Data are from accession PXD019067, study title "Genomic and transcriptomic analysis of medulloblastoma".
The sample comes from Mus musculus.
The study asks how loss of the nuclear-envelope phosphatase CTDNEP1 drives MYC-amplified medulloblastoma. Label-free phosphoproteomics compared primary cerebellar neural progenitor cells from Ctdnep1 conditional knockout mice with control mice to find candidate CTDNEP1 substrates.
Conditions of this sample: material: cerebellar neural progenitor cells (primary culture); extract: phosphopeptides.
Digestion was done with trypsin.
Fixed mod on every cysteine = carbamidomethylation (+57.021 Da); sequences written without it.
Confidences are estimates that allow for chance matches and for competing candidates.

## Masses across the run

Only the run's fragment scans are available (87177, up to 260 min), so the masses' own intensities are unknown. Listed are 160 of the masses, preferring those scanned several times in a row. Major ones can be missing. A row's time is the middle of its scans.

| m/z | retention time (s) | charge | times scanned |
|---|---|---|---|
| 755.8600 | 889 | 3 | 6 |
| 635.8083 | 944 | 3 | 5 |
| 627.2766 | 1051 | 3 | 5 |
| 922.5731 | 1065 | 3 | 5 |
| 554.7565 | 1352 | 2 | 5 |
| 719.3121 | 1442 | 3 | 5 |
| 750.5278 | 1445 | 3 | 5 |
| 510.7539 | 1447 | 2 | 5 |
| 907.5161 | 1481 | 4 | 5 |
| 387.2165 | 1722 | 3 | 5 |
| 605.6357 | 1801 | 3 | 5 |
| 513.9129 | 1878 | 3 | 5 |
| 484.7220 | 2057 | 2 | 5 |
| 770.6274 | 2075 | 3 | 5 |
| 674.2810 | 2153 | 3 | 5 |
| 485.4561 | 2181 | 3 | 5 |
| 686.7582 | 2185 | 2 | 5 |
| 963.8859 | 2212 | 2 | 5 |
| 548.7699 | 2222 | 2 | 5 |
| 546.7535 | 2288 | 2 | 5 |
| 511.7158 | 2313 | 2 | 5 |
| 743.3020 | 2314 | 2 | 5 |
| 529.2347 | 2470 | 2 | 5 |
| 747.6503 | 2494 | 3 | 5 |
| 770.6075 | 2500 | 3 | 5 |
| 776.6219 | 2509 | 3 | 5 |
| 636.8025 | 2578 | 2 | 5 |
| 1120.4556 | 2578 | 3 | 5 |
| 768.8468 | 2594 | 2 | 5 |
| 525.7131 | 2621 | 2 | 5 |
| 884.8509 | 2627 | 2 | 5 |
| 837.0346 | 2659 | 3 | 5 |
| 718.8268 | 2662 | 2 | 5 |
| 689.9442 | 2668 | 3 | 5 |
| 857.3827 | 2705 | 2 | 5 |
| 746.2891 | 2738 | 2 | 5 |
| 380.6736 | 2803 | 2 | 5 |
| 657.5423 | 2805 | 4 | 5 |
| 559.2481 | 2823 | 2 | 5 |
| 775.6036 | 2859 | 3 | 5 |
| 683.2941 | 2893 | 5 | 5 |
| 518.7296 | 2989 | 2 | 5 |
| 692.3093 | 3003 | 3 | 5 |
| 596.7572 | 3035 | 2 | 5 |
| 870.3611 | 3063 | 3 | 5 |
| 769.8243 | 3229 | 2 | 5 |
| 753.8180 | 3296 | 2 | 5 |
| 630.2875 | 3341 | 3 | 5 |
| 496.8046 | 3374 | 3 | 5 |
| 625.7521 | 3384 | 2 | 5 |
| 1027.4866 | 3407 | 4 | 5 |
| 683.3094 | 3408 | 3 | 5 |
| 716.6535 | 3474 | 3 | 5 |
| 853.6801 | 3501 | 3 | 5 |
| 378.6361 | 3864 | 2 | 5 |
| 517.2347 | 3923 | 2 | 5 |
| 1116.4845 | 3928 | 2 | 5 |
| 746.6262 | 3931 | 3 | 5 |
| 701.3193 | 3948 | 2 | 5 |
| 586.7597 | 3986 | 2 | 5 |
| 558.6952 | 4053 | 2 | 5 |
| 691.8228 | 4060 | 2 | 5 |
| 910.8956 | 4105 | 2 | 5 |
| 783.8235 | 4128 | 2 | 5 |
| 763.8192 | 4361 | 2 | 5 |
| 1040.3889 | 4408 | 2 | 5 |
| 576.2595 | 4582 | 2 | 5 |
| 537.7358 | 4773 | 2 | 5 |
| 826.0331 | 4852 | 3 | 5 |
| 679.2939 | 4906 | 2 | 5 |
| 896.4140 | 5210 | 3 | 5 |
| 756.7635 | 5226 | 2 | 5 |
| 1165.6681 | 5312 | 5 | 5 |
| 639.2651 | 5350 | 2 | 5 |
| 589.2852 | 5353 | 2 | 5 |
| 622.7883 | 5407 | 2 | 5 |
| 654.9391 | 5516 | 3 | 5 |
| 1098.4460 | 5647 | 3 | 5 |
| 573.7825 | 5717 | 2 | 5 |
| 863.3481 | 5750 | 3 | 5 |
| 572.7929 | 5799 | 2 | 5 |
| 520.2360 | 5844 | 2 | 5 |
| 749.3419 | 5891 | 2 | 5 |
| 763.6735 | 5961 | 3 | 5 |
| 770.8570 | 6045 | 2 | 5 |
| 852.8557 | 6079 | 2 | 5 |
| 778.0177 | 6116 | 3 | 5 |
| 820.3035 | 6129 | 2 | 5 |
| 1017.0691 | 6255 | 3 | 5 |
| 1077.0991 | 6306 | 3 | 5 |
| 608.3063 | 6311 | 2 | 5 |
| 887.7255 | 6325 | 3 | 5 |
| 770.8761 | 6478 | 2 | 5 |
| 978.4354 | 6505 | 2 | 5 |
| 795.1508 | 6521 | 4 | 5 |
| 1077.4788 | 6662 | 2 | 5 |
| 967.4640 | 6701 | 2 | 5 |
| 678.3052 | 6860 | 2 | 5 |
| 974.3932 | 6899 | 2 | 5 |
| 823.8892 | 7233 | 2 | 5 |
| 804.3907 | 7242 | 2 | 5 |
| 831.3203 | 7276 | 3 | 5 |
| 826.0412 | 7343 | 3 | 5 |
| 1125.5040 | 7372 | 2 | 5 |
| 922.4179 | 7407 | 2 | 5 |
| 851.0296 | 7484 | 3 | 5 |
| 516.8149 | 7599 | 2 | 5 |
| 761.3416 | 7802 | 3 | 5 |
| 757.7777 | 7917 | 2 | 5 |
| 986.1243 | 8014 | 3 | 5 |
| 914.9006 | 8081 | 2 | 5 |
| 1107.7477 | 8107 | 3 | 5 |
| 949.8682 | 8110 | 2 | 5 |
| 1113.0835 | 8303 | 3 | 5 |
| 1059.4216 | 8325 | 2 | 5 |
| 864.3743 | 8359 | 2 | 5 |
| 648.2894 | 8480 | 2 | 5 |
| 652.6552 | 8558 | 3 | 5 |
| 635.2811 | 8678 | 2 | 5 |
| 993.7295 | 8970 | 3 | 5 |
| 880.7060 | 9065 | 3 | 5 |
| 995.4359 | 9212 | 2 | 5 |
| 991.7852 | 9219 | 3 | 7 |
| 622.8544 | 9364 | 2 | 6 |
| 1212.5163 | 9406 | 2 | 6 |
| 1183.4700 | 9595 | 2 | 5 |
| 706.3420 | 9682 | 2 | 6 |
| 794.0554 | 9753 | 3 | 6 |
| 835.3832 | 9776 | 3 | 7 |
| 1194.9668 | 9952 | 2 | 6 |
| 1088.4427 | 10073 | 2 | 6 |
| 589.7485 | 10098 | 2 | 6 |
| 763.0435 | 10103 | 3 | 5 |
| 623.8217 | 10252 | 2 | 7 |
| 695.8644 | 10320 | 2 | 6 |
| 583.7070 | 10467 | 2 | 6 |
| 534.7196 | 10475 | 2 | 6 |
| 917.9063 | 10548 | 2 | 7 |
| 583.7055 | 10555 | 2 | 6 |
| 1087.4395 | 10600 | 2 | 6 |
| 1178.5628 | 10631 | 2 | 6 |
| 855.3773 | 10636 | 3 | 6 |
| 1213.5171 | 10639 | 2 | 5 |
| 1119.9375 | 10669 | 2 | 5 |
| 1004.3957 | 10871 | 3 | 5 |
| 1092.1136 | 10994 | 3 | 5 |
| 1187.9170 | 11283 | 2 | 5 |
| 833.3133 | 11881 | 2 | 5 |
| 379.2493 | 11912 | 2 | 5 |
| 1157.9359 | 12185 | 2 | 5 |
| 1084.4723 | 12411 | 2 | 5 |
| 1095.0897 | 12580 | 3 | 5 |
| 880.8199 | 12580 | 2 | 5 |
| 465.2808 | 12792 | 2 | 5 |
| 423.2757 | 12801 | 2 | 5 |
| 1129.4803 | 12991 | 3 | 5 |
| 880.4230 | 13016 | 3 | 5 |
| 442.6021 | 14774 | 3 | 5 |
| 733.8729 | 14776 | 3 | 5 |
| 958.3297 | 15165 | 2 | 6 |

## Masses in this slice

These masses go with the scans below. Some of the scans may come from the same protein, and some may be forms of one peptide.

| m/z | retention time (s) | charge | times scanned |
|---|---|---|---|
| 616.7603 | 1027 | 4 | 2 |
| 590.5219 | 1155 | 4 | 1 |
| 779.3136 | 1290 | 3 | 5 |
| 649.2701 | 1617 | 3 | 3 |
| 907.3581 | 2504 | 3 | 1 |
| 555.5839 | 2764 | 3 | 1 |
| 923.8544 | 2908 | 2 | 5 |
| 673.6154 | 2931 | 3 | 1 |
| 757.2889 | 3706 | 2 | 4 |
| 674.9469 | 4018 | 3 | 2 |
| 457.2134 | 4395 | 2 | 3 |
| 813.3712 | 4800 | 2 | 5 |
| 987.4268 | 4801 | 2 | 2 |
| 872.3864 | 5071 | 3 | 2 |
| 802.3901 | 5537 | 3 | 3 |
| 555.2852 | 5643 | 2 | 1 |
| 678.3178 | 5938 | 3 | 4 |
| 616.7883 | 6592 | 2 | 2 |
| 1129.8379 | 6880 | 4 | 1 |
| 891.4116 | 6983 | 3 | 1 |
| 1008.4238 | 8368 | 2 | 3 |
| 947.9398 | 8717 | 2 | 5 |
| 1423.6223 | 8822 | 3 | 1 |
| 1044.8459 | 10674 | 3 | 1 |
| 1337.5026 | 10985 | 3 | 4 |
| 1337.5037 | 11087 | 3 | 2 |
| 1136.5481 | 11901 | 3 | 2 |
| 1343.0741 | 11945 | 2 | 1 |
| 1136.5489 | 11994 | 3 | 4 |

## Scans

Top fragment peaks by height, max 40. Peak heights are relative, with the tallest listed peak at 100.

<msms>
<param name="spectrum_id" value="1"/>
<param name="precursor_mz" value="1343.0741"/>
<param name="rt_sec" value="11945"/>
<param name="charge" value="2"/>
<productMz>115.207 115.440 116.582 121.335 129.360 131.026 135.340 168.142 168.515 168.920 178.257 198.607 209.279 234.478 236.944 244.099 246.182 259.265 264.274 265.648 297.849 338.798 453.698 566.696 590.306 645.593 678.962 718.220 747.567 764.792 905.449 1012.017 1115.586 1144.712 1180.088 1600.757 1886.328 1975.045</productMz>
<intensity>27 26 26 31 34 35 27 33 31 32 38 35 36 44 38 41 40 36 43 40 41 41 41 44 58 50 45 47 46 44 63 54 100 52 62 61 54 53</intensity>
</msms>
Peak annotations: 590.306 = y4; 905.449 = y7; 1115.586 = y9
Best candidate: ILDEDSWS[Phospho]DGDQEPITVDQTWR
Confidence in the match: tentative, 40%
Could also be: ILDEDS[Phospho]WSDGDQEPITVDQTWR (doubtful, 15%)
The site of the modification is ambiguous.
Protein: KAT8 regulatory NSL complex subunit 2 (Kansl2, Q8BQR4), if the peptide is right

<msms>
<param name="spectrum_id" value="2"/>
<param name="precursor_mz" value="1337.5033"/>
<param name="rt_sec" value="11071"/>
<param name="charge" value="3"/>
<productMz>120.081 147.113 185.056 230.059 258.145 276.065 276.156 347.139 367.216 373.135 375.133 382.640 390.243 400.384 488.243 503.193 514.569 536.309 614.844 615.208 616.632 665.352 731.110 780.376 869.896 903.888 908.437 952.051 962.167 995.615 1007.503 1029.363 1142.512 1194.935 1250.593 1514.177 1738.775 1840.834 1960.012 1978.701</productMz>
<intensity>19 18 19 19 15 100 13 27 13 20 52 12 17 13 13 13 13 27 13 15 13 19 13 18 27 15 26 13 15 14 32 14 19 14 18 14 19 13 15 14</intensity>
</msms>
Peak annotations: 147.113 = y1; 276.156 = y2; 536.309 = y4; 665.352 = y5; 780.376 = y6; 908.437 = y7; 1007.503 = y8; 1250.593 = y10; 1738.775 = y14; 869.896 = y14^2; 1142.512 = y19^2; 276.065 = b2; 375.133 = b3; 503.193 = b4; 258.145 = y2-H2O; 615.208 = b5-NH3; 347.139 = a3; 373.135 = int(QED); 120.081 = imm F
Best candidate: CDVQEDS[Phospho]EGS[Phospho]ETDDNKDSTPFEDNEVQDEFLEK
Confidence in the match: doubtful, 20%
Could also be: CDVQEDS[Phospho]EGSETDDNKDST[Phospho]PFEDNEVQDEFLEK (doubtful, 10%); CDVQEDSEGS[Phospho]ETDDNKDST[Phospho]PFEDNEVQDEFLEK (doubtful, 10%); CDVQEDS[Phospho]EGSET[Phospho]DDNKDSTPFEDNEVQDEFLEK (doubtful, 10%)
The site of the modification is ambiguous.
Protein: Tyrosine-protein kinase BAZ1B (Baz1b, Q9Z277), if the peptide is right

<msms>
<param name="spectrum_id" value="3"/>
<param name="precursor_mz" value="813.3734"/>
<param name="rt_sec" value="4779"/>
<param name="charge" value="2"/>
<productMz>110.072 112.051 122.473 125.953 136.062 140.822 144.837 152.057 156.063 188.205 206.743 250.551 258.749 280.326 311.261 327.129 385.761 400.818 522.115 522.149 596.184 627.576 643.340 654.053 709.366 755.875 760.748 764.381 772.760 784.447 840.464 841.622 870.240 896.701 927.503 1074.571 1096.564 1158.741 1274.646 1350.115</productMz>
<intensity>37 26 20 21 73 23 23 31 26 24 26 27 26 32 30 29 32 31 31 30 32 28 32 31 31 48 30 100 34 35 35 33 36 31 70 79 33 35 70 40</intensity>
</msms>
Peak annotations: 840.464 = y7; 927.503 = y8; 1074.571 = y9; 1274.646 = y11; 764.381 = prec-H3PO4^2; 110.072 = imm H
Best candidate: S[Phospho]SPAEFSSSQHLLR
Confidence in the match: leaning, 70%
Could also be: SS[Phospho]PAEFSSSQHLLR (doubtful, 20%)
The site of the modification is ambiguous.
Protein: GRB2-associated-binding protein 2 (Gab2, Q9Z1S8)

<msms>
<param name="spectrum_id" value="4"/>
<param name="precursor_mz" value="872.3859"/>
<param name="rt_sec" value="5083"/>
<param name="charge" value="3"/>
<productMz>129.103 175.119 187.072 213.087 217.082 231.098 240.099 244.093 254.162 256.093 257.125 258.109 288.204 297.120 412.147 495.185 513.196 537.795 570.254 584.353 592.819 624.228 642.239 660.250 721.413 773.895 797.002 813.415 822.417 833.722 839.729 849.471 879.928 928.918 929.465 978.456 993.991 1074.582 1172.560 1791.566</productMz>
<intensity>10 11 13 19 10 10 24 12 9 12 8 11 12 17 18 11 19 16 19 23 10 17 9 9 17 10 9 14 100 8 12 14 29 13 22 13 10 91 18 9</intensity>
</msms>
Peak annotations: 175.119 = y1; 288.204 = y2; 1172.560 = y9; 928.918 = y15^2; 978.456 = y16^2; 187.072 = b2; 258.109 = b3; 660.250 = b7; 584.353 = y5-H3PO4; 721.413 = y6-H3PO4; 849.471 = y7-H3PO4; 1074.582 = y9-H3PO4; 537.795 = y9-H3PO4^2; 773.895 = y13-H3PO4^2; 822.417 = y14-H3PO4^2; 879.928 = y15-H3PO4^2; 929.465 = y16-H3PO4^2; 993.991 = y17-H3PO4^2; 240.099 = b3-H2O; 297.120 = b4-H2O; 412.147 = b5-H2O; 513.196 = b6-H2O; 642.239 = b7-H2O; 839.729 = prec-H3PO4^3; 213.087 = int(DP); 217.082 = int(DT); 231.098 = int(TE); 244.093 = int(AGD); 257.125 = int(QQ); 570.254 = int(PSEQQ)
Best candidate: EGAGDTEVDPSEQQPQQHNLS[Phospho]LR
Confidence in the match: confident, 99%
Protein: Death-inducer obliterator 1 (Dido1, Q8C9B9)

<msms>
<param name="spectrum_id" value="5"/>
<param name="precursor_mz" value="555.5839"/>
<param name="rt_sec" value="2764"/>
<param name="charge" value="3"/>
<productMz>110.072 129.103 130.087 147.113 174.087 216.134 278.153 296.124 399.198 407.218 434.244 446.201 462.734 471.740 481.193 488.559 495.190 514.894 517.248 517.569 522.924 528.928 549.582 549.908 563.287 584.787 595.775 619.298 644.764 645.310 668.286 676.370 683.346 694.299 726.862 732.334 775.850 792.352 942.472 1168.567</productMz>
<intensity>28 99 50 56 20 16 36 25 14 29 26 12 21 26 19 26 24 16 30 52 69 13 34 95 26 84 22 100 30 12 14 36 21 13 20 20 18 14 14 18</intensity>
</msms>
Peak annotations: 147.113 = y1; 278.153 = y2; 434.244 = y4; 563.287 = y5; 676.370 = y6; 407.218 = y7^2; 942.472 = y8; 471.740 = y8^2; 1168.567 = y10; 584.787 = y10^2; 668.286 = y11^2; 732.334 = y12^2; 488.559 = y12^3; 775.850 = y13^2; 517.569 = y13^3; 495.190 = b8^2; 644.764 = b11^2; 694.299 = b12^2; 129.103 = y1-H2O; 130.087 = y1-NH3; 462.734 = y8-H2O^2; 619.298 = y11-H3PO4^2; 683.346 = y12-H3PO4^2; 726.862 = y13-H3PO4^2; 399.198 = b4-H3PO4; 446.201 = b8-H3PO4^2; 595.775 = b11-H3PO4^2; 645.310 = b12-H3PO4^2; 174.087 = a2; 522.924 = prec-H3PO4^3; 549.582 = prec-H2O^3; 549.908 = prec-NH3^3; 216.134 = int(SK); 110.072 = imm H
Best candidate: NSKS[Phospho]PEEHLEGVMK
Confidence in the match: confident, 99%
Protein: Tyrosine-protein kinase BAZ1B (Baz1b, Q9Z277)

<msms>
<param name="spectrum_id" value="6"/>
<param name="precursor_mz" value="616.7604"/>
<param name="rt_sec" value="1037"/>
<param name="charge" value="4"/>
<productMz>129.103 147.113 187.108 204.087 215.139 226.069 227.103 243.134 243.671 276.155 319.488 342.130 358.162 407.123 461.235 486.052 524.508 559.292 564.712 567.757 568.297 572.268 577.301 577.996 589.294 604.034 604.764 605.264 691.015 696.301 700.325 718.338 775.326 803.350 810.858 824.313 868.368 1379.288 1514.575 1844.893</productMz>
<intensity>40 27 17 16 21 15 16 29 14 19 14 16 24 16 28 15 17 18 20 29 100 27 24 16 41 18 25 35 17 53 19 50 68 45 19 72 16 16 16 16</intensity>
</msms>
Peak annotations: 147.113 = y1; 276.155 = y2; 461.235 = y4; 589.294 = y5; 718.338 = y6; 824.313 = b13^2; 129.103 = y1-H2O; 572.268 = y5-NH3; 700.325 = y6-H2O; 604.764 = b10-H3PO4^2; 1514.575 = b12-H2O; 775.326 = b13-H3PO4^2; 342.130 = int(PED); 605.264 = b10-H3PO4^2+i
Best candidate: KHQDEKEDS[Phospho]EPEDVEQGQEK
Confidence in the match: fairly confident, 90%
Protein: Midasin (Mdn1, A2ANY6)

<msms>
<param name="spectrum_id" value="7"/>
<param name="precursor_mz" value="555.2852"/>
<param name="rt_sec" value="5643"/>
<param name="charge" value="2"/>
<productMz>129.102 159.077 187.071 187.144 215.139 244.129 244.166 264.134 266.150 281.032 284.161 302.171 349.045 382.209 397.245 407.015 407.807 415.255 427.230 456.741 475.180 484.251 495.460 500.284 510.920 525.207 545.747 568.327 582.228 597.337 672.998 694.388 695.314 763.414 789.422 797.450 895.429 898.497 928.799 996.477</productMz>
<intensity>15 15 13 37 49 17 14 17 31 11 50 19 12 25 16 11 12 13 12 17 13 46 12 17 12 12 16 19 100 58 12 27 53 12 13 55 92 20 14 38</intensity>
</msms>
Peak annotations: 244.166 = y2; 525.207 = y5; 582.228 = y6; 695.314 = y7; 895.429 = y9; 996.477 = y10; 215.139 = b2; 302.171 = b3; 415.255 = b4; 129.102 = y1-H2O; 427.230 = y5-H3PO4; 484.251 = y6-H3PO4; 597.337 = y7-H3PO4; 797.450 = y9-H3PO4; 898.497 = y10-H3PO4; 284.161 = b3-H2O; 397.245 = b4-H2O; 187.144 = a2
Best candidate: ITSLLGGGS[Phospho]PK
Confidence in the match: confident, 99%
Protein: Nipped-B-like protein (Nipbl, Q6KCD5)

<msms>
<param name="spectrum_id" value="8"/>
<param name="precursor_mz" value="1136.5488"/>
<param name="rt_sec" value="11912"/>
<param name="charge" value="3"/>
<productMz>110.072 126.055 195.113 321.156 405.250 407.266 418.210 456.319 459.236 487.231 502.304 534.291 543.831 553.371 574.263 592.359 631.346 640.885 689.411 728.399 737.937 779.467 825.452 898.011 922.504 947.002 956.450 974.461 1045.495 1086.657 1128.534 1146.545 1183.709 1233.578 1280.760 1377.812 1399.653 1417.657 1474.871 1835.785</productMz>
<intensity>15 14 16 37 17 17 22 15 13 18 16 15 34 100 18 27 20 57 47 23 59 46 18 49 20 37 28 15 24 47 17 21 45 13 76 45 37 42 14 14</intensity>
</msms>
Peak annotations: 456.319 = y4; 553.371 = y5; 779.467 = y7; 1086.657 = y10; 543.831 = y10^2; 1183.709 = y11; 592.359 = y11^2; 1280.760 = y12; 640.885 = y12^2; 1377.812 = y13; 689.411 = y13^2; 1474.871 = y14; 737.937 = y14^2; 947.002 = y18^2; 487.231 = b4; 574.263 = b5; 974.461 = b9; 1045.495 = b10; 1146.545 = b11; 1233.578 = b12; 898.011 = y18-H3PO4^2; 956.450 = b9-H2O; 1128.534 = b11-H2O; 1417.657 = b14-H3PO4; 1835.785 = b18-H3PO4; 459.236 = a4; 195.113 = int(PP); 405.250 = int(PPPL); 407.266 = int(PPVL); 502.304 = int(PPPPL); 534.291 = int(PPLPE); 631.346 = int(PPPLPE); 110.072 = imm H
Best candidate: YSVHSIDTAATSTT[Phospho]PPGS[Phospho]PPPPPPLPEPPVLK
Confidence in the match: tentative, 55%
Could also be: YSVHSIDTAATST[Phospho]TPPGS[Phospho]PPPPPPLPEPPVLK (doubtful, 25%); YSVHSIDTAATS[Phospho]TTPPGS[Phospho]PPPPPPLPEPPVLK (doubtful, 10%)
The site of the modification is ambiguous.
Protein: Death-inducer obliterator 1 (Dido1, Q8C9B9)

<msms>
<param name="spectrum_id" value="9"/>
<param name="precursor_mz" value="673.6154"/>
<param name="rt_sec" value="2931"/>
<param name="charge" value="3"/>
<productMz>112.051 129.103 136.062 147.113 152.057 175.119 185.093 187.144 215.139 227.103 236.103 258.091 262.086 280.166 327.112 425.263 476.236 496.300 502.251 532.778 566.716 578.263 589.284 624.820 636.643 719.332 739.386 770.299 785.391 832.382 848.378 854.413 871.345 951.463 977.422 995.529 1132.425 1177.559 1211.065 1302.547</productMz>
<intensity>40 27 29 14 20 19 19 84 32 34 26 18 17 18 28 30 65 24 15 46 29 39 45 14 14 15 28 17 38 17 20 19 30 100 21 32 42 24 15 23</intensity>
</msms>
Peak annotations: 175.119 = y1; 425.263 = y3; 496.300 = y4; 739.386 = y6; 854.413 = y7; 951.463 = y8; 476.236 = y8^2; 1177.559 = y10; 589.284 = y10^2; 832.382 = y14^2
Best candidate: STS[Phospho]PCQTPEPDNEAHIR
Confidence in the match: leaning, 65%
Could also be: S[Phospho]TSPCQTPEPDNEAHIR (doubtful, 20%); ST[Phospho]SPCQTPEPDNEAHIR (doubtful, 10%)
The site of the modification is ambiguous.
Protein: Ubiquitin carboxyl-terminal hydrolase 20 (Usp20, Q8C6M1)

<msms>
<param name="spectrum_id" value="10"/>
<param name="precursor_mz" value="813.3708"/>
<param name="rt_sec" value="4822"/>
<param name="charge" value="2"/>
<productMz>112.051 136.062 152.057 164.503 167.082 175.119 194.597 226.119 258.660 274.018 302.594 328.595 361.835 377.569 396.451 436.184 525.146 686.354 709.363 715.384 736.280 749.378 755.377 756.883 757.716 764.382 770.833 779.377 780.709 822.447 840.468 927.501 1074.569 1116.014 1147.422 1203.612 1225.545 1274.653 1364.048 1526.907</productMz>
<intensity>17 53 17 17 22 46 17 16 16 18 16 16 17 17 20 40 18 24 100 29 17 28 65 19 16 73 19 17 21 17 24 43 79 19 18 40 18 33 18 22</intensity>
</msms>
Peak annotations: 175.119 = y1; 840.468 = y7; 927.501 = y8; 1074.569 = y9; 1203.612 = y10; 1274.653 = y11; 686.354 = y12^2; 764.382 = prec-H3PO4^2
Best candidate: SS[Phospho]PAEFSSSQHLLR
Confidence in the match: tentative, 50%
Could also be: S[Phospho]SPAEFSSSQHLLR (tentative, 45%)
The site of the modification is ambiguous.
Protein: GRB2-associated-binding protein 2 (Gab2, Q9Z1S8)

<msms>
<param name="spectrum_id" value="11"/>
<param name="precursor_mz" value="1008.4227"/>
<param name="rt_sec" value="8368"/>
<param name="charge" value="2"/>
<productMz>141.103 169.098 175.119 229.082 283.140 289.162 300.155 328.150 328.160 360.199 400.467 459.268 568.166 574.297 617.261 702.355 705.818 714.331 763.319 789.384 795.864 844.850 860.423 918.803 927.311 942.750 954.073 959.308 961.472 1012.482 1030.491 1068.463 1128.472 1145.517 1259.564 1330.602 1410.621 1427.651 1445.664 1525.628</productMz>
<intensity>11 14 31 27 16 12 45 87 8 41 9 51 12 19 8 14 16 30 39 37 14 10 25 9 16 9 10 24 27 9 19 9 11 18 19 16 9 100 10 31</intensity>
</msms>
Peak annotations: 175.119 = y1; 289.162 = y2; 360.199 = y3; 459.268 = y4; 574.297 = y5; 702.355 = y6; 789.384 = y7; 860.423 = y8; 961.472 = y9; 1128.472 = y10; 1525.628 = y14; 763.319 = y14^2; 844.850 = y15^2; 229.082 = b2; 328.150 = b3; 1030.491 = y10-H3PO4; 1145.517 = y11-H3PO4; 1259.564 = y12-H3PO4; 1330.602 = y13-H3PO4; 1427.651 = y14-H3PO4; 714.331 = y14-H3PO4^2; 795.864 = y15-H3PO4^2; 300.155 = a3; 141.103 = int(PA-CO); 169.098 = int(PA); 283.140 = int(PAN)
Best candidate: [Acetyl]-ADVYPANDS[Phospho]TASQDVANR
Confidence in the match: confident, 98%
Protein: Protein kinase C (Prkca, Q4VA93)

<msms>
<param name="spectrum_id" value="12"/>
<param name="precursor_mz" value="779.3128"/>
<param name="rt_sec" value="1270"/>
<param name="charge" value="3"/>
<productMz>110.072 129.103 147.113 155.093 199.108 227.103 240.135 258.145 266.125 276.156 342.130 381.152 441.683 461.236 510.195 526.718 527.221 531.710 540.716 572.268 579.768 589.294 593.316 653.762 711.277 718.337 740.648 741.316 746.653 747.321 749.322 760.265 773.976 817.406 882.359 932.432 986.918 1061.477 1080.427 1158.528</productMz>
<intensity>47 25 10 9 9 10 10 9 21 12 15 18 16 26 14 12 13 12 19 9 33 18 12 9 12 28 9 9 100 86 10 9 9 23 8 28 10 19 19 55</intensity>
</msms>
Compared with scan 6, the neutral mass is about 128.10 Da lighter. The peaks in common include that scan's y1, y2, y4, y5 and y6. Moved by the same mass, divided by the ion's charge: that scan's b13^2 to 760.265 (b12^2 here).
Peak annotations: 147.113 = y1; 276.156 = y2; 461.236 = y4; 589.294 = y5; 718.337 = y6; 817.406 = y7; 932.432 = y8; 1061.477 = y9; 1158.528 = y10; 579.768 = y10^2; 266.125 = b2; 381.152 = b3; 510.195 = b4; 882.359 = b7; 441.683 = b7^2; 760.265 = b12^2; 129.103 = y1-H2O; 258.145 = y2-H2O; 572.268 = y5-NH3; 986.918 = y17-H3PO4^2; 749.322 = b6-H2O; 1080.427 = b9-H3PO4; 540.716 = b9-H3PO4^2; 653.762 = b11-H3PO4^2; 711.277 = b12-H3PO4^2; 746.653 = prec-H3PO4^3; 199.108 = int(EP-CO); 227.103 = int(EP); 342.130 = int(PED); 110.072 = imm H
Best candidate: HQDEKEDS[Phospho]EPEDVEQGQEK
Confidence in the match: confident, 99%
Protein: Midasin (Mdn1, A2ANY6)

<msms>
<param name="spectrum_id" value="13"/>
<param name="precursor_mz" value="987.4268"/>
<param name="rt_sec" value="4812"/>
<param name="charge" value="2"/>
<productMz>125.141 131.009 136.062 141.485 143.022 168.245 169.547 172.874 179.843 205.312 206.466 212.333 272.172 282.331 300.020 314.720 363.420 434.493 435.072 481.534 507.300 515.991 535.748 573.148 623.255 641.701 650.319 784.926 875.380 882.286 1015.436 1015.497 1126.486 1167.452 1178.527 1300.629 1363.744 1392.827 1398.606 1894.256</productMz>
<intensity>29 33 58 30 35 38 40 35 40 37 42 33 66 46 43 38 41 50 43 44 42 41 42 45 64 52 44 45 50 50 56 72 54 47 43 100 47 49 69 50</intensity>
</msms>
Peak annotations: 272.172 = y2; 623.255 = y5; 1398.606 = y13; 1015.497 = y10-H3PO4; 1300.629 = y13-H3PO4
Best candidate: LSGSCAPSTGFASQPSS[Phospho]PR
Confidence in the match: tentative, 55%
Protein: DNA helicase B (Helb, Q6NVF4), if the peptide is right

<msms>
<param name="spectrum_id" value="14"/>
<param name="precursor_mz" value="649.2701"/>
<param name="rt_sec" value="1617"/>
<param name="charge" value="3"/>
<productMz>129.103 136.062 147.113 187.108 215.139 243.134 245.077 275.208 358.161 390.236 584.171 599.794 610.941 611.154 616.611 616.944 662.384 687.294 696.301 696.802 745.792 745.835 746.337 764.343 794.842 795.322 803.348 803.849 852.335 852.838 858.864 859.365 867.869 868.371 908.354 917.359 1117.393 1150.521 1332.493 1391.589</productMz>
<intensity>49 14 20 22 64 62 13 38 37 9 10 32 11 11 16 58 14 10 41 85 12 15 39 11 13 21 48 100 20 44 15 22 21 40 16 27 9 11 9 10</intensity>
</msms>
Peak annotations: 147.113 = y1; 275.208 = y2; 390.236 = y3; 662.384 = y6; 1150.521 = y10; 852.335 = y15^2; 243.134 = b2; 358.161 = b3; 129.103 = y1-H2O; 187.108 = y3-NH3^2; 1391.589 = y13-H3PO4; 696.301 = y13-H3PO4^2; 745.835 = y14-H3PO4^2; 803.348 = y15-H3PO4^2; 867.869 = y16-H3PO4^2; 215.139 = a2; 616.611 = prec-H3PO4^3; 245.077 = int(ED); 868.371 = y16-H3PO4^2+i
Best candidate: IEDVGS[Phospho]DEEDDSGKDKK
Confidence in the match: confident, 98%
Protein: Heat shock protein HSP 90-beta (Hsp90ab1, P11499)

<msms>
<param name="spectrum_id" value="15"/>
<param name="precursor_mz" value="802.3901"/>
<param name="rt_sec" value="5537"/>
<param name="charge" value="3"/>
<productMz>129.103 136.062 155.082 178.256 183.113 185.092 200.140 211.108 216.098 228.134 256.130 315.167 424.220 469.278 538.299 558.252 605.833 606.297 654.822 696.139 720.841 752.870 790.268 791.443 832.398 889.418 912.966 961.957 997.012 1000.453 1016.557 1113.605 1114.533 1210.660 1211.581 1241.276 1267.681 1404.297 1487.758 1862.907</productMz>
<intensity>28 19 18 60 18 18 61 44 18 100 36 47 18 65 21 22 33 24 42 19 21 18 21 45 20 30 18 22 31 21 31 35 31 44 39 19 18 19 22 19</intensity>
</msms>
Peak annotations: 469.278 = y5; 832.398 = y8; 889.418 = y9; 1114.533 = y11; 1211.581 = y12; 606.297 = y12^2; 654.822 = y13^2; 961.957 = y20^2; 228.134 = b2; 315.167 = b3; 129.103 = y1-H2O; 538.299 = y6-H3PO4; 791.443 = y9-H3PO4; 1000.453 = y10-NH3; 1016.557 = y11-H3PO4; 1113.605 = y12-H3PO4; 1210.660 = y13-H3PO4; 605.833 = y13-H3PO4^2; 1267.681 = y14-H3PO4; 912.966 = y20-H3PO4^2; 997.012 = y22-H3PO4^2; 211.108 = b2-NH3; 200.140 = a2; 155.082 = int(GP); 185.092 = int(SP); 216.098 = int(SQ); 256.130 = int(SPA); 424.220 = int(PAPAS); 558.252 = int(PASSSQ)
Best candidate: NLSPAPASSSQGPPPQGPVS[Phospho]PGPAK
Confidence in the match: fairly confident, 90%
Protein: Endoplasmic reticulum junction formation protein lunapark (Lnpk, Q7TQ95)

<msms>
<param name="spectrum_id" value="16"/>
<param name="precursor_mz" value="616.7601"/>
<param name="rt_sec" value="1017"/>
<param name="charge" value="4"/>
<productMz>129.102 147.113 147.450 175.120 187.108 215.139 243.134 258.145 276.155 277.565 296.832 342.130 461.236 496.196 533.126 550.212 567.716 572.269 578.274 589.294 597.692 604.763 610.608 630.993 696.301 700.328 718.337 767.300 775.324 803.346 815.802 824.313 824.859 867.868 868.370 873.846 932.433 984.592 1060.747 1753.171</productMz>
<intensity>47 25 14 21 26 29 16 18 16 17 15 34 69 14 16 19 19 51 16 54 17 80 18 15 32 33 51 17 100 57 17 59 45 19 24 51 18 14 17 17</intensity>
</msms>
Same precursor as scan 6 and at about the same time. Shared peaks include that scan's b13^2, y1, y2, y4, y5 and y6.
Peak annotations: 147.113 = y1; 276.155 = y2; 461.236 = y4; 589.294 = y5; 718.337 = y6; 932.433 = y8; 824.313 = b13^2; 873.846 = b14^2; 129.102 = y1-H2O; 258.145 = y2-H2O; 572.269 = y5-NH3; 700.328 = y6-H2O; 604.763 = b10-H3PO4^2; 775.324 = b13-H3PO4^2; 815.802 = b13-NH3^2; 824.859 = b14-H3PO4^2; 342.130 = int(PED)
Best candidate: KHQDEKEDS[Phospho]EPEDVEQGQEK
Confidence in the match: fairly confident, 90%
Protein: Midasin (Mdn1, A2ANY6)

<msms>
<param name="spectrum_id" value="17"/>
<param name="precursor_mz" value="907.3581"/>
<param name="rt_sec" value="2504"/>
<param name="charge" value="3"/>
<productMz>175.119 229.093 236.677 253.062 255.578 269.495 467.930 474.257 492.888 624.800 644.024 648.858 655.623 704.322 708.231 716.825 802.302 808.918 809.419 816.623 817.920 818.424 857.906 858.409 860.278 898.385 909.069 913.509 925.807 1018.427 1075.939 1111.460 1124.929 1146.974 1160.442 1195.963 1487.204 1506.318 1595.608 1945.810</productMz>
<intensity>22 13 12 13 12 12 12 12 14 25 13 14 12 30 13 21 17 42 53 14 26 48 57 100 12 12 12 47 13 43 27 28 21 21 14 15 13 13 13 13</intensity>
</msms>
Peak annotations: 175.119 = y1; 474.257 = y10^2; 624.800 = y13^2; 1124.929 = y21^2; 1160.442 = y22^2; 1195.963 = y23^2; 229.093 = b2; 716.825 = y15-H3PO4^2; 1018.427 = y20-H3PO4^2; 1075.939 = y21-H3PO4^2; 1111.460 = y22-H3PO4^2; 1146.974 = y23-H3PO4^2
Best candidate: NNTAADTEDEES[Phospho]DGEDRGGGTSGSLR
Confidence in the match: fairly confident, 85%
Protein: Nipped-B-like protein (Nipbl, Q6KCD5)

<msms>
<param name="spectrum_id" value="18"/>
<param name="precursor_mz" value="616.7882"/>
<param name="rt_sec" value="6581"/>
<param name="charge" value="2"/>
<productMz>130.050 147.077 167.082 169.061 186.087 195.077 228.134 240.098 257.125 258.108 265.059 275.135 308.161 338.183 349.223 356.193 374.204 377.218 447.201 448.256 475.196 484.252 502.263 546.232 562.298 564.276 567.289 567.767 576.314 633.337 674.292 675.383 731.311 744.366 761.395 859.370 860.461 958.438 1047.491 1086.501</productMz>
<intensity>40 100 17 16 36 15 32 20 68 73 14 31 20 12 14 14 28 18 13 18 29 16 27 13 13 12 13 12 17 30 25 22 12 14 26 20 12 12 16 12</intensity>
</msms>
Peak annotations: 147.077 = y1; 275.135 = y2; 374.204 = y3; 502.263 = y4; 1047.491 = y9; 186.087 = b2; 731.311 = b7; 859.370 = b8; 958.438 = b9; 1086.501 = b10; 130.050 = y1-NH3; 257.125 = y2-H2O; 258.108 = y2-NH3; 356.193 = y3-H2O; 484.252 = y4-H2O; 169.061 = b2-NH3; 562.298 = b6-H3PO4; 633.337 = b7-H3PO4; 761.395 = b8-H3PO4; 860.461 = b9-H3PO4; 228.134 = int(QV); 265.059 = int(PS[Phospho]); 475.196 = int(PS[Phospho]PL); 546.232 = int(PS[Phospho]PLA); 674.292 = int(PS[Phospho]PLAQ)
Best candidate: GQPS[Phospho]PLAQVQQ
Confidence in the match: confident, 99%
Protein: Mitogen-activated protein kinase 8 (Mapk8, Q91Y86)

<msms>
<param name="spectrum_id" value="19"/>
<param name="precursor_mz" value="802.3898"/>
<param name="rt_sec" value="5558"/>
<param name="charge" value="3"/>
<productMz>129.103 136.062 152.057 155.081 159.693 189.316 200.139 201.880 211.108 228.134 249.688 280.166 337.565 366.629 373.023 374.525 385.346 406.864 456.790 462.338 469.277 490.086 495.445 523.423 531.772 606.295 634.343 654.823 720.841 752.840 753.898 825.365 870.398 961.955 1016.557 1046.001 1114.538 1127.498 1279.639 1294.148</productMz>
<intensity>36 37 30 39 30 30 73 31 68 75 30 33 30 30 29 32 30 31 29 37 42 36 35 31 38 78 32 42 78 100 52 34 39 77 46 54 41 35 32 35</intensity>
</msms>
Same precursor as scan 15 and at about the same time. Shared peaks include that scan's b2, y5, y11, y12^2, y13^2 and y20^2.
Peak annotations: 469.277 = y5; 1114.538 = y11; 606.295 = y12^2; 654.823 = y13^2; 961.955 = y20^2; 1046.001 = y22^2; 228.134 = b2; 129.103 = y1-H2O; 1016.557 = y11-H3PO4; 634.343 = y14-H3PO4^2; 211.108 = b2-NH3; 200.139 = a2
Best candidate: NLSPAPASSSQGPPPQGPVS[Phospho]PGPAK
Confidence in the match: fairly confident, 90%
Protein: Endoplasmic reticulum junction formation protein lunapark (Lnpk, Q7TQ95)

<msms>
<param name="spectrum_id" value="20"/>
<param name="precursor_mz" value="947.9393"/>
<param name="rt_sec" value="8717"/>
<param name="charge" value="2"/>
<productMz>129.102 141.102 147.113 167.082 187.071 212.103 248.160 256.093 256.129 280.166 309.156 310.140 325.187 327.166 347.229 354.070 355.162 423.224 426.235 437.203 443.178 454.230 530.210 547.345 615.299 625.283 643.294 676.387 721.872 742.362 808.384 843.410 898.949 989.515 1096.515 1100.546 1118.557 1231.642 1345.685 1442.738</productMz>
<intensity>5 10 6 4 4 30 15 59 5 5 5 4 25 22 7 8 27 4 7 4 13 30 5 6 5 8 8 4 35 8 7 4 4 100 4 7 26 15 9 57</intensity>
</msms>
Peak annotations: 147.113 = y1; 248.160 = y2; 347.229 = y3; 547.345 = y5; 676.387 = y6; 989.515 = y9; 1118.557 = y10; 1231.642 = y11; 1345.685 = y12; 1442.738 = y13; 721.872 = y13^2; 187.071 = b2; 354.070 = b3; 129.102 = y1-H2O; 1100.546 = y10-H2O; 256.093 = b3-H3PO4; 355.162 = b4-H3PO4; 808.384 = b8-H3PO4; 898.949 = prec-H3PO4^2; 212.103 = int(PN); 325.187 = int(PNL); 443.178 = int(EPSE); 454.230 = int(PNLE); 530.210 = int(PSEES); 643.294 = int(PSEESL)
Best candidate: ADS[Phospho]VPNLEPSEESLVTK
Confidence in the match: confident, 99%
Protein: Endoplasmic reticulum junction formation protein lunapark (Lnpk, Q7TQ95)

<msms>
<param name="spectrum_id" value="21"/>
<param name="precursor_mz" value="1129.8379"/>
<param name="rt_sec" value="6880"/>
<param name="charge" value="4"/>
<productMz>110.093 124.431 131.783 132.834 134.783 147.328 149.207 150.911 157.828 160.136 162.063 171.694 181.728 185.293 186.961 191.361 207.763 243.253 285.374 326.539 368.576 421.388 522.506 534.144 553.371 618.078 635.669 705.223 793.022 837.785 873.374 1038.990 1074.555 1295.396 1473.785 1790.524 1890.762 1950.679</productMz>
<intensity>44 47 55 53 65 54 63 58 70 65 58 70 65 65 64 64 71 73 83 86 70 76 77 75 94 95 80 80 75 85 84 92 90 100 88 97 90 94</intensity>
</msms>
Peak annotations: no ion series assigned
Best candidate: unknown

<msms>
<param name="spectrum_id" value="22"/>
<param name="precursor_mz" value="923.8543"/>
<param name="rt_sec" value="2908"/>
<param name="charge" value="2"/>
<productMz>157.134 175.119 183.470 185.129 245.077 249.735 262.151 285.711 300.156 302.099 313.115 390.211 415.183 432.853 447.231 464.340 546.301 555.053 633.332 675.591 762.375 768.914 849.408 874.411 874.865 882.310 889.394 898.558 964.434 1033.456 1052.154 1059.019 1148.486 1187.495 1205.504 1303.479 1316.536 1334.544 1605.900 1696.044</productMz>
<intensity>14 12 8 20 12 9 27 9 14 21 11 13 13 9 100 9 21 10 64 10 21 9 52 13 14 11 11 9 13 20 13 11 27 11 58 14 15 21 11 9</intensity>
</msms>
Peak annotations: 175.119 = y1; 262.151 = y2; 390.211 = y3; 447.231 = y4; 546.301 = y5; 633.332 = y6; 762.375 = y7; 849.408 = y8; 964.434 = y9; 1303.479 = y12; 185.129 = b2; 300.156 = b3; 415.183 = b4; 1033.456 = y10-H3PO4; 1148.486 = y11-H3PO4; 1205.504 = y12-H3PO4; 1334.544 = y13-H3PO4; 157.134 = a2; 874.865 = prec-H3PO4^2; 245.077 = int(DE); 302.099 = int(ADD)
Best candidate: LADDEGDS[Phospho]DSESVGQSR
Confidence in the match: confident, 99%
Protein: Tyrosine-protein kinase BAZ1B (Baz1b, Q9Z277)

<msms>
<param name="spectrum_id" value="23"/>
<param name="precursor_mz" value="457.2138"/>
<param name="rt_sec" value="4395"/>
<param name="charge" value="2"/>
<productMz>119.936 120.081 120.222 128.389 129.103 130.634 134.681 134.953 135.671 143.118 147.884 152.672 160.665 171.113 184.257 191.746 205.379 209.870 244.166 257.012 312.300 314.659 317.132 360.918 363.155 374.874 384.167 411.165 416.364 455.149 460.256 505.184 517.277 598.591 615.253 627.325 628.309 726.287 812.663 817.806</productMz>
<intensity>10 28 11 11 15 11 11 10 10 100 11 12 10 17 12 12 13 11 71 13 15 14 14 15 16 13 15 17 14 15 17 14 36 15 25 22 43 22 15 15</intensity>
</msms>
Peak annotations: 244.166 = y2; 411.165 = y3; 615.253 = y5; 171.113 = b2; 129.103 = y1-H2O; 460.256 = y4-H3PO4; 517.277 = y5-H3PO4; 726.287 = y6-NH3; 363.155 = y6-H2O^2; 143.118 = a2; 120.081 = imm F
Best candidate: GLQGFS[Phospho]PK
Confidence in the match: confident, 99%
Protein: Kinesin-like protein KIF15 (Kif15, Q6P9L6)

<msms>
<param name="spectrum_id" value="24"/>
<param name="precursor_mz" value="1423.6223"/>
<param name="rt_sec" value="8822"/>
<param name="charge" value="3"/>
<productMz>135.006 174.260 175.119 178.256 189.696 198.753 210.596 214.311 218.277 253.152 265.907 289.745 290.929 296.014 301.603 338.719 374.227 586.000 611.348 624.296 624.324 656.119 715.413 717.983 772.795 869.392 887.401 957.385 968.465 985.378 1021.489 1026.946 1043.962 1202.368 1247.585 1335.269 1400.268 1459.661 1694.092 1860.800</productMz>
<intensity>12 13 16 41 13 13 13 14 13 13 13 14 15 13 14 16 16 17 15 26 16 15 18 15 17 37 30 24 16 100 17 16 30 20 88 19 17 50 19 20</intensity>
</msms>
Peak annotations: 175.119 = y1; 1021.489 = y9; 1247.585 = y11; 624.296 = y11^2; 1459.661 = y13; 1043.962 = y19^2; 985.378 = b9; 887.401 = b9-H3PO4; 957.385 = a9
Best candidate: HDSS[Phospho]PPNAVPNTADEGIADTLPENASEPDPESTSSLNQER
Confidence in the match: tentative, 45%
Could also be: HDS[Phospho]SPPNAVPNTADEGIADTLPENASEPDPESTSSLNQER (doubtful, 15%)
The site of the modification is ambiguous.
Protein: Death-inducer obliterator 1 (Dido1, Q8C9B9), if the peptide is right

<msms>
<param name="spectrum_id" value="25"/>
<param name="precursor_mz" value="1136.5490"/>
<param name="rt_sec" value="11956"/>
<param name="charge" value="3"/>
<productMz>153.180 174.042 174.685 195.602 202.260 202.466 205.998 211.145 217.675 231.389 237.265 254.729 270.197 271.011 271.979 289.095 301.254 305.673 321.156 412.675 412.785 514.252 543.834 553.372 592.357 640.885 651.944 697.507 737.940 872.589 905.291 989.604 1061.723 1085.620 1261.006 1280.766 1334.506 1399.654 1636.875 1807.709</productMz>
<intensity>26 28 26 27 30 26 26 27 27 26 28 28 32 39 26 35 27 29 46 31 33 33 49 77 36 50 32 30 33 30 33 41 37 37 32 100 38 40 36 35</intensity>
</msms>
Peak annotations: 553.372 = y5; 989.604 = y9; 543.834 = y10^2; 592.357 = y11^2; 1280.766 = y12; 640.885 = y12^2; 737.940 = y14^2; 514.252 = b10-H3PO4^2
Best candidate: YSVHS[Phospho]IDTAATSTT[Phospho]PPGSPPPPPPLPEPPVLK
Confidence in the match: doubtful, 10%
Could also be: YSVHS[Phospho]IDTAATSTTPPGS[Phospho]PPPPPPLPEPPVLK (doubtful, 10%); YS[Phospho]VHSIDTAATSTT[Phospho]PPGSPPPPPPLPEPPVLK (doubtful, 5%); YS[Phospho]VHSIDTAATSTTPPGS[Phospho]PPPPPPLPEPPVLK (doubtful, 5%)
The site of the modification is ambiguous.
Protein: Death-inducer obliterator 1 (Dido1, Q8C9B9), if the peptide is right

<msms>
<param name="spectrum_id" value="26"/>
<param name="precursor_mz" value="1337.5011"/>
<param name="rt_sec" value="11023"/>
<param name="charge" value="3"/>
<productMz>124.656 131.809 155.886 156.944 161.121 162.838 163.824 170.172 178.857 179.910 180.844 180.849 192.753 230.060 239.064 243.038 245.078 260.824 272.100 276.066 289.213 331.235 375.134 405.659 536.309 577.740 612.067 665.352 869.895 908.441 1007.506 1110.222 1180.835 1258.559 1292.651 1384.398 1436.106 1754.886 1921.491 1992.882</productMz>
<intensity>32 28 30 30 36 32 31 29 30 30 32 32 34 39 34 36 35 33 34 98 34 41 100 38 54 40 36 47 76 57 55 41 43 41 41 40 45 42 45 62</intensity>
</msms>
Peak annotations: 536.309 = y4; 665.352 = y5; 908.441 = y7; 1007.506 = y8; 869.895 = y14^2; 276.066 = b2; 375.134 = b3
Best candidate: CDVQEDS[Phospho]EGS[Phospho]ETDDNKDSTPFEDNEVQDEFLEK
Confidence in the match: doubtful, 10%
Could also be: CDVQEDS[Phospho]EGSETDDNKDST[Phospho]PFEDNEVQDEFLEK (doubtful, 10%); CDVQEDSEGS[Phospho]ETDDNKDST[Phospho]PFEDNEVQDEFLEK (doubtful, 5%); CDVQEDS[Phospho]EGSETDDNKDS[Phospho]TPFEDNEVQDEFLEK (doubtful, 5%)
The site of the modification is ambiguous.
Protein: Tyrosine-protein kinase BAZ1B (Baz1b, Q9Z277), if the peptide is right

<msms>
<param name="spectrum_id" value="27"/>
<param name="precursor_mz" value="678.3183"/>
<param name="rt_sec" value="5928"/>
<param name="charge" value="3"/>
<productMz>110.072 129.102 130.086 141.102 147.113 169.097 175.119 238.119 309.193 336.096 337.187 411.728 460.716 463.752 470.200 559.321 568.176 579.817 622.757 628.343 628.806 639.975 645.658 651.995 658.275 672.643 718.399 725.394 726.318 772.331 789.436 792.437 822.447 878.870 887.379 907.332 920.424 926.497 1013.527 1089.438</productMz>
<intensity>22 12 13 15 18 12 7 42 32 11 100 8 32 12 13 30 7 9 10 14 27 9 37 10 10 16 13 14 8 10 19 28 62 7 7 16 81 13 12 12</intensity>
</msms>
Peak annotations: 147.113 = y1; 718.399 = y6; 789.436 = y7; 926.497 = y8; 463.752 = y8^2; 1013.527 = y9; 639.975 = y16^3; 568.176 = b4; 907.332 = b7; 622.757 = b10^2; 658.275 = b11^2; 772.331 = b13^2; 887.379 = b15^2; 129.102 = y1-H2O; 130.086 = y1-NH3; 470.200 = b4-H3PO4; 1089.438 = b9-H2O; 878.870 = b15-NH3^2; 645.658 = prec-H3PO4^3; 672.643 = prec-NH3^3; 110.072 = imm H
Best candidate: DERS[Phospho]PQNLSHAVEETLK
Confidence in the match: confident, 99%
Protein: Symplekin (Sympk, Q3U2B5)

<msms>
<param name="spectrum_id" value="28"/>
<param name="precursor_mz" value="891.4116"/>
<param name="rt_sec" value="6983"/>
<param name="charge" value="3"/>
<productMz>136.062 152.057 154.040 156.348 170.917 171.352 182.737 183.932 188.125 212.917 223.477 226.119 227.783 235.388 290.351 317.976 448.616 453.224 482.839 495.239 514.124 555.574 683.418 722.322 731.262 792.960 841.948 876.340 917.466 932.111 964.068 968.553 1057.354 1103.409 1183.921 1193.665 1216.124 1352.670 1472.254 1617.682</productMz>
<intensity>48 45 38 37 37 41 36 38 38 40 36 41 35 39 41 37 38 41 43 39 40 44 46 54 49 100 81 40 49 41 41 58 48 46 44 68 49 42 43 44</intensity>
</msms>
Peak annotations: 683.418 = y6; 968.553 = y9; 1193.665 = y11; 1103.409 = b10; 722.322 = b7-H3PO4
Best candidate: T[Phospho]QAQHSSPGEMASSPQGLDNPALLR
Confidence in the match: doubtful, 35%
Could also be: TQAQHSS[Phospho]PGEMASSPQGLDNPALLR (doubtful, 20%); TQAQHS[Phospho]SPGEMASSPQGLDNPALLR (doubtful, 5%)
The site of the modification is ambiguous.
Protein: Protein DDI1 homolog 2 (Ddi2, A2ADY9), if the peptide is right

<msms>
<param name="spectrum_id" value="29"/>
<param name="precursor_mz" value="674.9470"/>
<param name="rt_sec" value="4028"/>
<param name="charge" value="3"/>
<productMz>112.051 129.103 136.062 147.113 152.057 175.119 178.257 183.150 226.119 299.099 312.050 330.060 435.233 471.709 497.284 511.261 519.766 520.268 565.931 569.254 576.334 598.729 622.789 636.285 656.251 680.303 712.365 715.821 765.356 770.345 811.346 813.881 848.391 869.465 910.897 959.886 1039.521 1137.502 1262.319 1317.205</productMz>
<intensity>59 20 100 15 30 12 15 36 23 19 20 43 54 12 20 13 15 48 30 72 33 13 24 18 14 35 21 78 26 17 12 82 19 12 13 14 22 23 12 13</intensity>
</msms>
Peak annotations: 175.119 = y1; 497.284 = y4; 869.465 = y7; 435.233 = y7^2; 622.789 = y10^2; 680.303 = y11^2; 715.821 = y12^2; 765.356 = y13^2; 813.881 = y14^2; 848.391 = y15-H3PO4^2; 299.099 = b3-H3PO4; 511.261 = int(REPQ)
Best candidate: NDS[Phospho]PVADMEDSREPQPR
Confidence in the match: confident, 99%
Protein: Death-inducer obliterator 1 (Dido1, Q8C9B9)

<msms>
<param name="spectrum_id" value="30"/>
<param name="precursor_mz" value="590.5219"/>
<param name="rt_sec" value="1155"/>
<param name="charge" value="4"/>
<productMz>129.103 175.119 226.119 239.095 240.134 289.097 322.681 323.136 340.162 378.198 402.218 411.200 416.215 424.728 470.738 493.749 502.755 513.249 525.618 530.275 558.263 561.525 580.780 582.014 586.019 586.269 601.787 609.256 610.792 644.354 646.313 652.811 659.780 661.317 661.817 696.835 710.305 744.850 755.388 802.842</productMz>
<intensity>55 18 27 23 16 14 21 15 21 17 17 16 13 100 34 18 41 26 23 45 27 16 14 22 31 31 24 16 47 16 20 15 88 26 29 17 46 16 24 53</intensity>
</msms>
Peak annotations: 175.119 = y1; 424.728 = y7^2; 609.256 = y10^2; 659.780 = y11^2; 710.305 = y12^2; 802.842 = y14^2; 402.218 = b3; 530.275 = b4; 755.388 = b6; 378.198 = b6^2; 470.738 = b8^2; 416.215 = y7-NH3^2; 502.755 = y9-H3PO4^2; 610.792 = y11-H3PO4^2; 661.317 = y12-H3PO4^2; 696.835 = y13-H3PO4^2; 513.249 = b4-NH3; 586.019 = prec-H2O^4; 586.269 = prec-NH3^4; 226.119 = int(QP); 289.097 = int(CQ); 340.162 = int(PQN); 411.200 = int(PQNA); 661.817 = y12-H3PO4^2+i
Best candidate: KLCQPQNATTDSS[Phospho]PPREHGR
Confidence in the match: fairly confident, 85%
Could also be: KLCQPQNATTDS[Phospho]SPPREHGR (doubtful, 15%)
The site of the modification is ambiguous.
Protein: RNA polymerase II elongation factor ELL (Ell, O08856)

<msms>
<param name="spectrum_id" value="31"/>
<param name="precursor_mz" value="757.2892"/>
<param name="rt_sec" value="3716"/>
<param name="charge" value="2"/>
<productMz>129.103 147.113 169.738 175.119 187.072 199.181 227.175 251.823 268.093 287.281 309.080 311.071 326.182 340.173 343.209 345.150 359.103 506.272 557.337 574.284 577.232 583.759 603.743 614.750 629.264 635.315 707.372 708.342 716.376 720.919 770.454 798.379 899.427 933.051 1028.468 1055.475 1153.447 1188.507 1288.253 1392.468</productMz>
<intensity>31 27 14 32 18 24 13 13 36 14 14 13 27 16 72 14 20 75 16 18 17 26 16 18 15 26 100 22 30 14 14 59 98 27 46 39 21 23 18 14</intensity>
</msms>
Peak annotations: 175.119 = y1; 343.209 = y3; 506.272 = y4; 635.315 = y5; 798.379 = y6; 899.427 = y7; 1028.468 = y8; 1188.507 = y9; 326.182 = y3-NH3; 629.264 = y10-H3PO4^2
Best candidate: ASS[Phospho]CETYEYPAR
Confidence in the match: leaning, 70%
Could also be: AS[Phospho]SCETYEYPAR (doubtful, 25%)
The site of the modification is ambiguous.
Protein: GRB2-associated-binding protein 2 (Gab2, Q9Z1S8)

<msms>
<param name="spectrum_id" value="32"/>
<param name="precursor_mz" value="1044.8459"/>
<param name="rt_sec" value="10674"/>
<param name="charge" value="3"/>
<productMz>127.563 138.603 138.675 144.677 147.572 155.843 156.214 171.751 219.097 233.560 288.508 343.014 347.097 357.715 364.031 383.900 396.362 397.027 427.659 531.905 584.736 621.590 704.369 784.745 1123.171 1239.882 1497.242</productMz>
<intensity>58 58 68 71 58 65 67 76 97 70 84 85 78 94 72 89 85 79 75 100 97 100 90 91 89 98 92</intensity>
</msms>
Peak annotations: no ion series assigned
Best candidate: not identified

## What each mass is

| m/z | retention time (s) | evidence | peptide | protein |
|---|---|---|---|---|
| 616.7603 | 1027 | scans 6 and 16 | KHQDEKEDS[Phospho]EPEDVEQGQEK | Mdn1 |
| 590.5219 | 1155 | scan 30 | KLCQPQNATTDSS[Phospho]PPREHGR (site uncertain) | Ell |
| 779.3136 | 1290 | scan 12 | HQDEKEDS[Phospho]EPEDVEQGQEK | Mdn1 |
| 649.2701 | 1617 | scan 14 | IEDVGS[Phospho]DEEDDSGKDKK | Hsp90ab1 |
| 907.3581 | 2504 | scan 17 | NNTAADTEDEES[Phospho]DGEDRGGGTSGSLR | Nipbl |
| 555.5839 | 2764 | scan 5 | NSKS[Phospho]PEEHLEGVMK | Baz1b |
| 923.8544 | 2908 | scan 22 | LADDEGDS[Phospho]DSESVGQSR | Baz1b |
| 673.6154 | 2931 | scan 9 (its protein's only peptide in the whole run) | STS[Phospho]PCQTPEPDNEAHIR (site uncertain) | Usp20 (rests on one peptide) |
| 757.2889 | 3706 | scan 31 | ASS[Phospho]CETYEYPAR (site uncertain) | Gab2 |
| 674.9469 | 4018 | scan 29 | NDS[Phospho]PVADMEDSREPQPR | Dido1 |
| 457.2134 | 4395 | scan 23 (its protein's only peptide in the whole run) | GLQGFS[Phospho]PK | Kif15 (rests on one peptide) |
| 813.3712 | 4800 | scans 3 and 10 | S[Phospho]SPAEFSSSQHLLR (site uncertain) | Gab2 |
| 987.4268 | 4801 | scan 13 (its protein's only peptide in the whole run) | LSGSCAPSTGFASQPSS[Phospho]PR (uncertain) | Helb, if the peptide is right (rests on one peptide) |
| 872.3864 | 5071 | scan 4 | EGAGDTEVDPSEQQPQQHNLS[Phospho]LR | Dido1 |
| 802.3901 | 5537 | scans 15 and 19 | NLSPAPASSSQGPPPQGPVS[Phospho]PGPAK | Lnpk |
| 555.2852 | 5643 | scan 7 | ITSLLGGGS[Phospho]PK | Nipbl |
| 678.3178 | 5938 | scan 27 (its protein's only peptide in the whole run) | DERS[Phospho]PQNLSHAVEETLK | Sympk (rests on one peptide) |
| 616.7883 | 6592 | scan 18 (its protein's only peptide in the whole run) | GQPS[Phospho]PLAQVQQ | Mapk8 (rests on one peptide) |
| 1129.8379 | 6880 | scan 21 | unknown | - |
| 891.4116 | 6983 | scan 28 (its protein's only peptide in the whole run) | T[Phospho]QAQHSSPGEMASSPQGLDNPALLR (only a guess) | Ddi2, if the peptide is right (rests on one peptide) |
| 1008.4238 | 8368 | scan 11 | [Acetyl]-ADVYPANDS[Phospho]TASQDVANR | Prkca |
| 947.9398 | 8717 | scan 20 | ADS[Phospho]VPNLEPSEESLVTK | Lnpk |
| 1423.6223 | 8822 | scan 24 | HDSS[Phospho]PPNAVPNTADEGIADTLPENASEPDPESTSSLNQER (only a guess) | Dido1, if the peptide is right |
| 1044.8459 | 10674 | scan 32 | unknown | - |
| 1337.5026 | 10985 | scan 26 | CDVQEDS[Phospho]EGS[Phospho]ETDDNKDSTPFEDNEVQDEFLEK (only a guess) | Baz1b, if the peptide is right |
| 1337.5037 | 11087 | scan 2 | CDVQEDS[Phospho]EGS[Phospho]ETDDNKDSTPFEDNEVQDEFLEK (only a guess) | Baz1b, if the peptide is right |
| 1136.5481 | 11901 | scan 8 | YSVHSIDTAATSTT[Phospho]PPGS[Phospho]PPPPPPLPEPPVLK (site uncertain) | Dido1 |
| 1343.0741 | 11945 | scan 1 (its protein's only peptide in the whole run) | ILDEDSWS[Phospho]DGDQEPITVDQTWR (only a guess) | Kansl2, if the peptide is right (rests on one peptide) |
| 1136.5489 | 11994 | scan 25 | YSVHS[Phospho]IDTAATSTT[Phospho]PPGSPPPPPPLPEPPVLK (only a guess) | Dido1, if the peptide is right |

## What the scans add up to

- Scans 3, 10 and 31: 2 peptides of GRB2-associated-binding protein 2 (Gab2, Q9Z1S8). These scans cover residues 142-155 and 400-411 of its 665 residues.
- Scans 4, 8 and 29: 3 peptides of Death-inducer obliterator 1 (Dido1, Q8C9B9). These scans cover residues 38-60, 1239-1270 and 1724-1740 of its 2256 residues. Scans 24 and 25 may belong here too.
- Scans 5 and 22: 2 peptides of Tyrosine-protein kinase BAZ1B (Baz1b, Q9Z277). These scans cover residues 358-371 and 1457-1473 of its 1479 residues. Scans 2 and 26 may belong here too.
- Scans 6, 12 and 16: 2 peptides of Midasin (Mdn1, A2ANY6). These scans cover residues 4819-4838 of its 5589 residues.
- Scans 7 and 17: 2 peptides of Nipped-B-like protein (Nipbl, Q6KCD5). These scans cover residues 2644-2680 of its 2798 residues.
- Scans 15, 19 and 20: 2 peptides of Endoplasmic reticulum junction formation protein lunapark (Lnpk, Q7TQ95). These scans cover residues 175-199 and 409-425 of its 425 residues.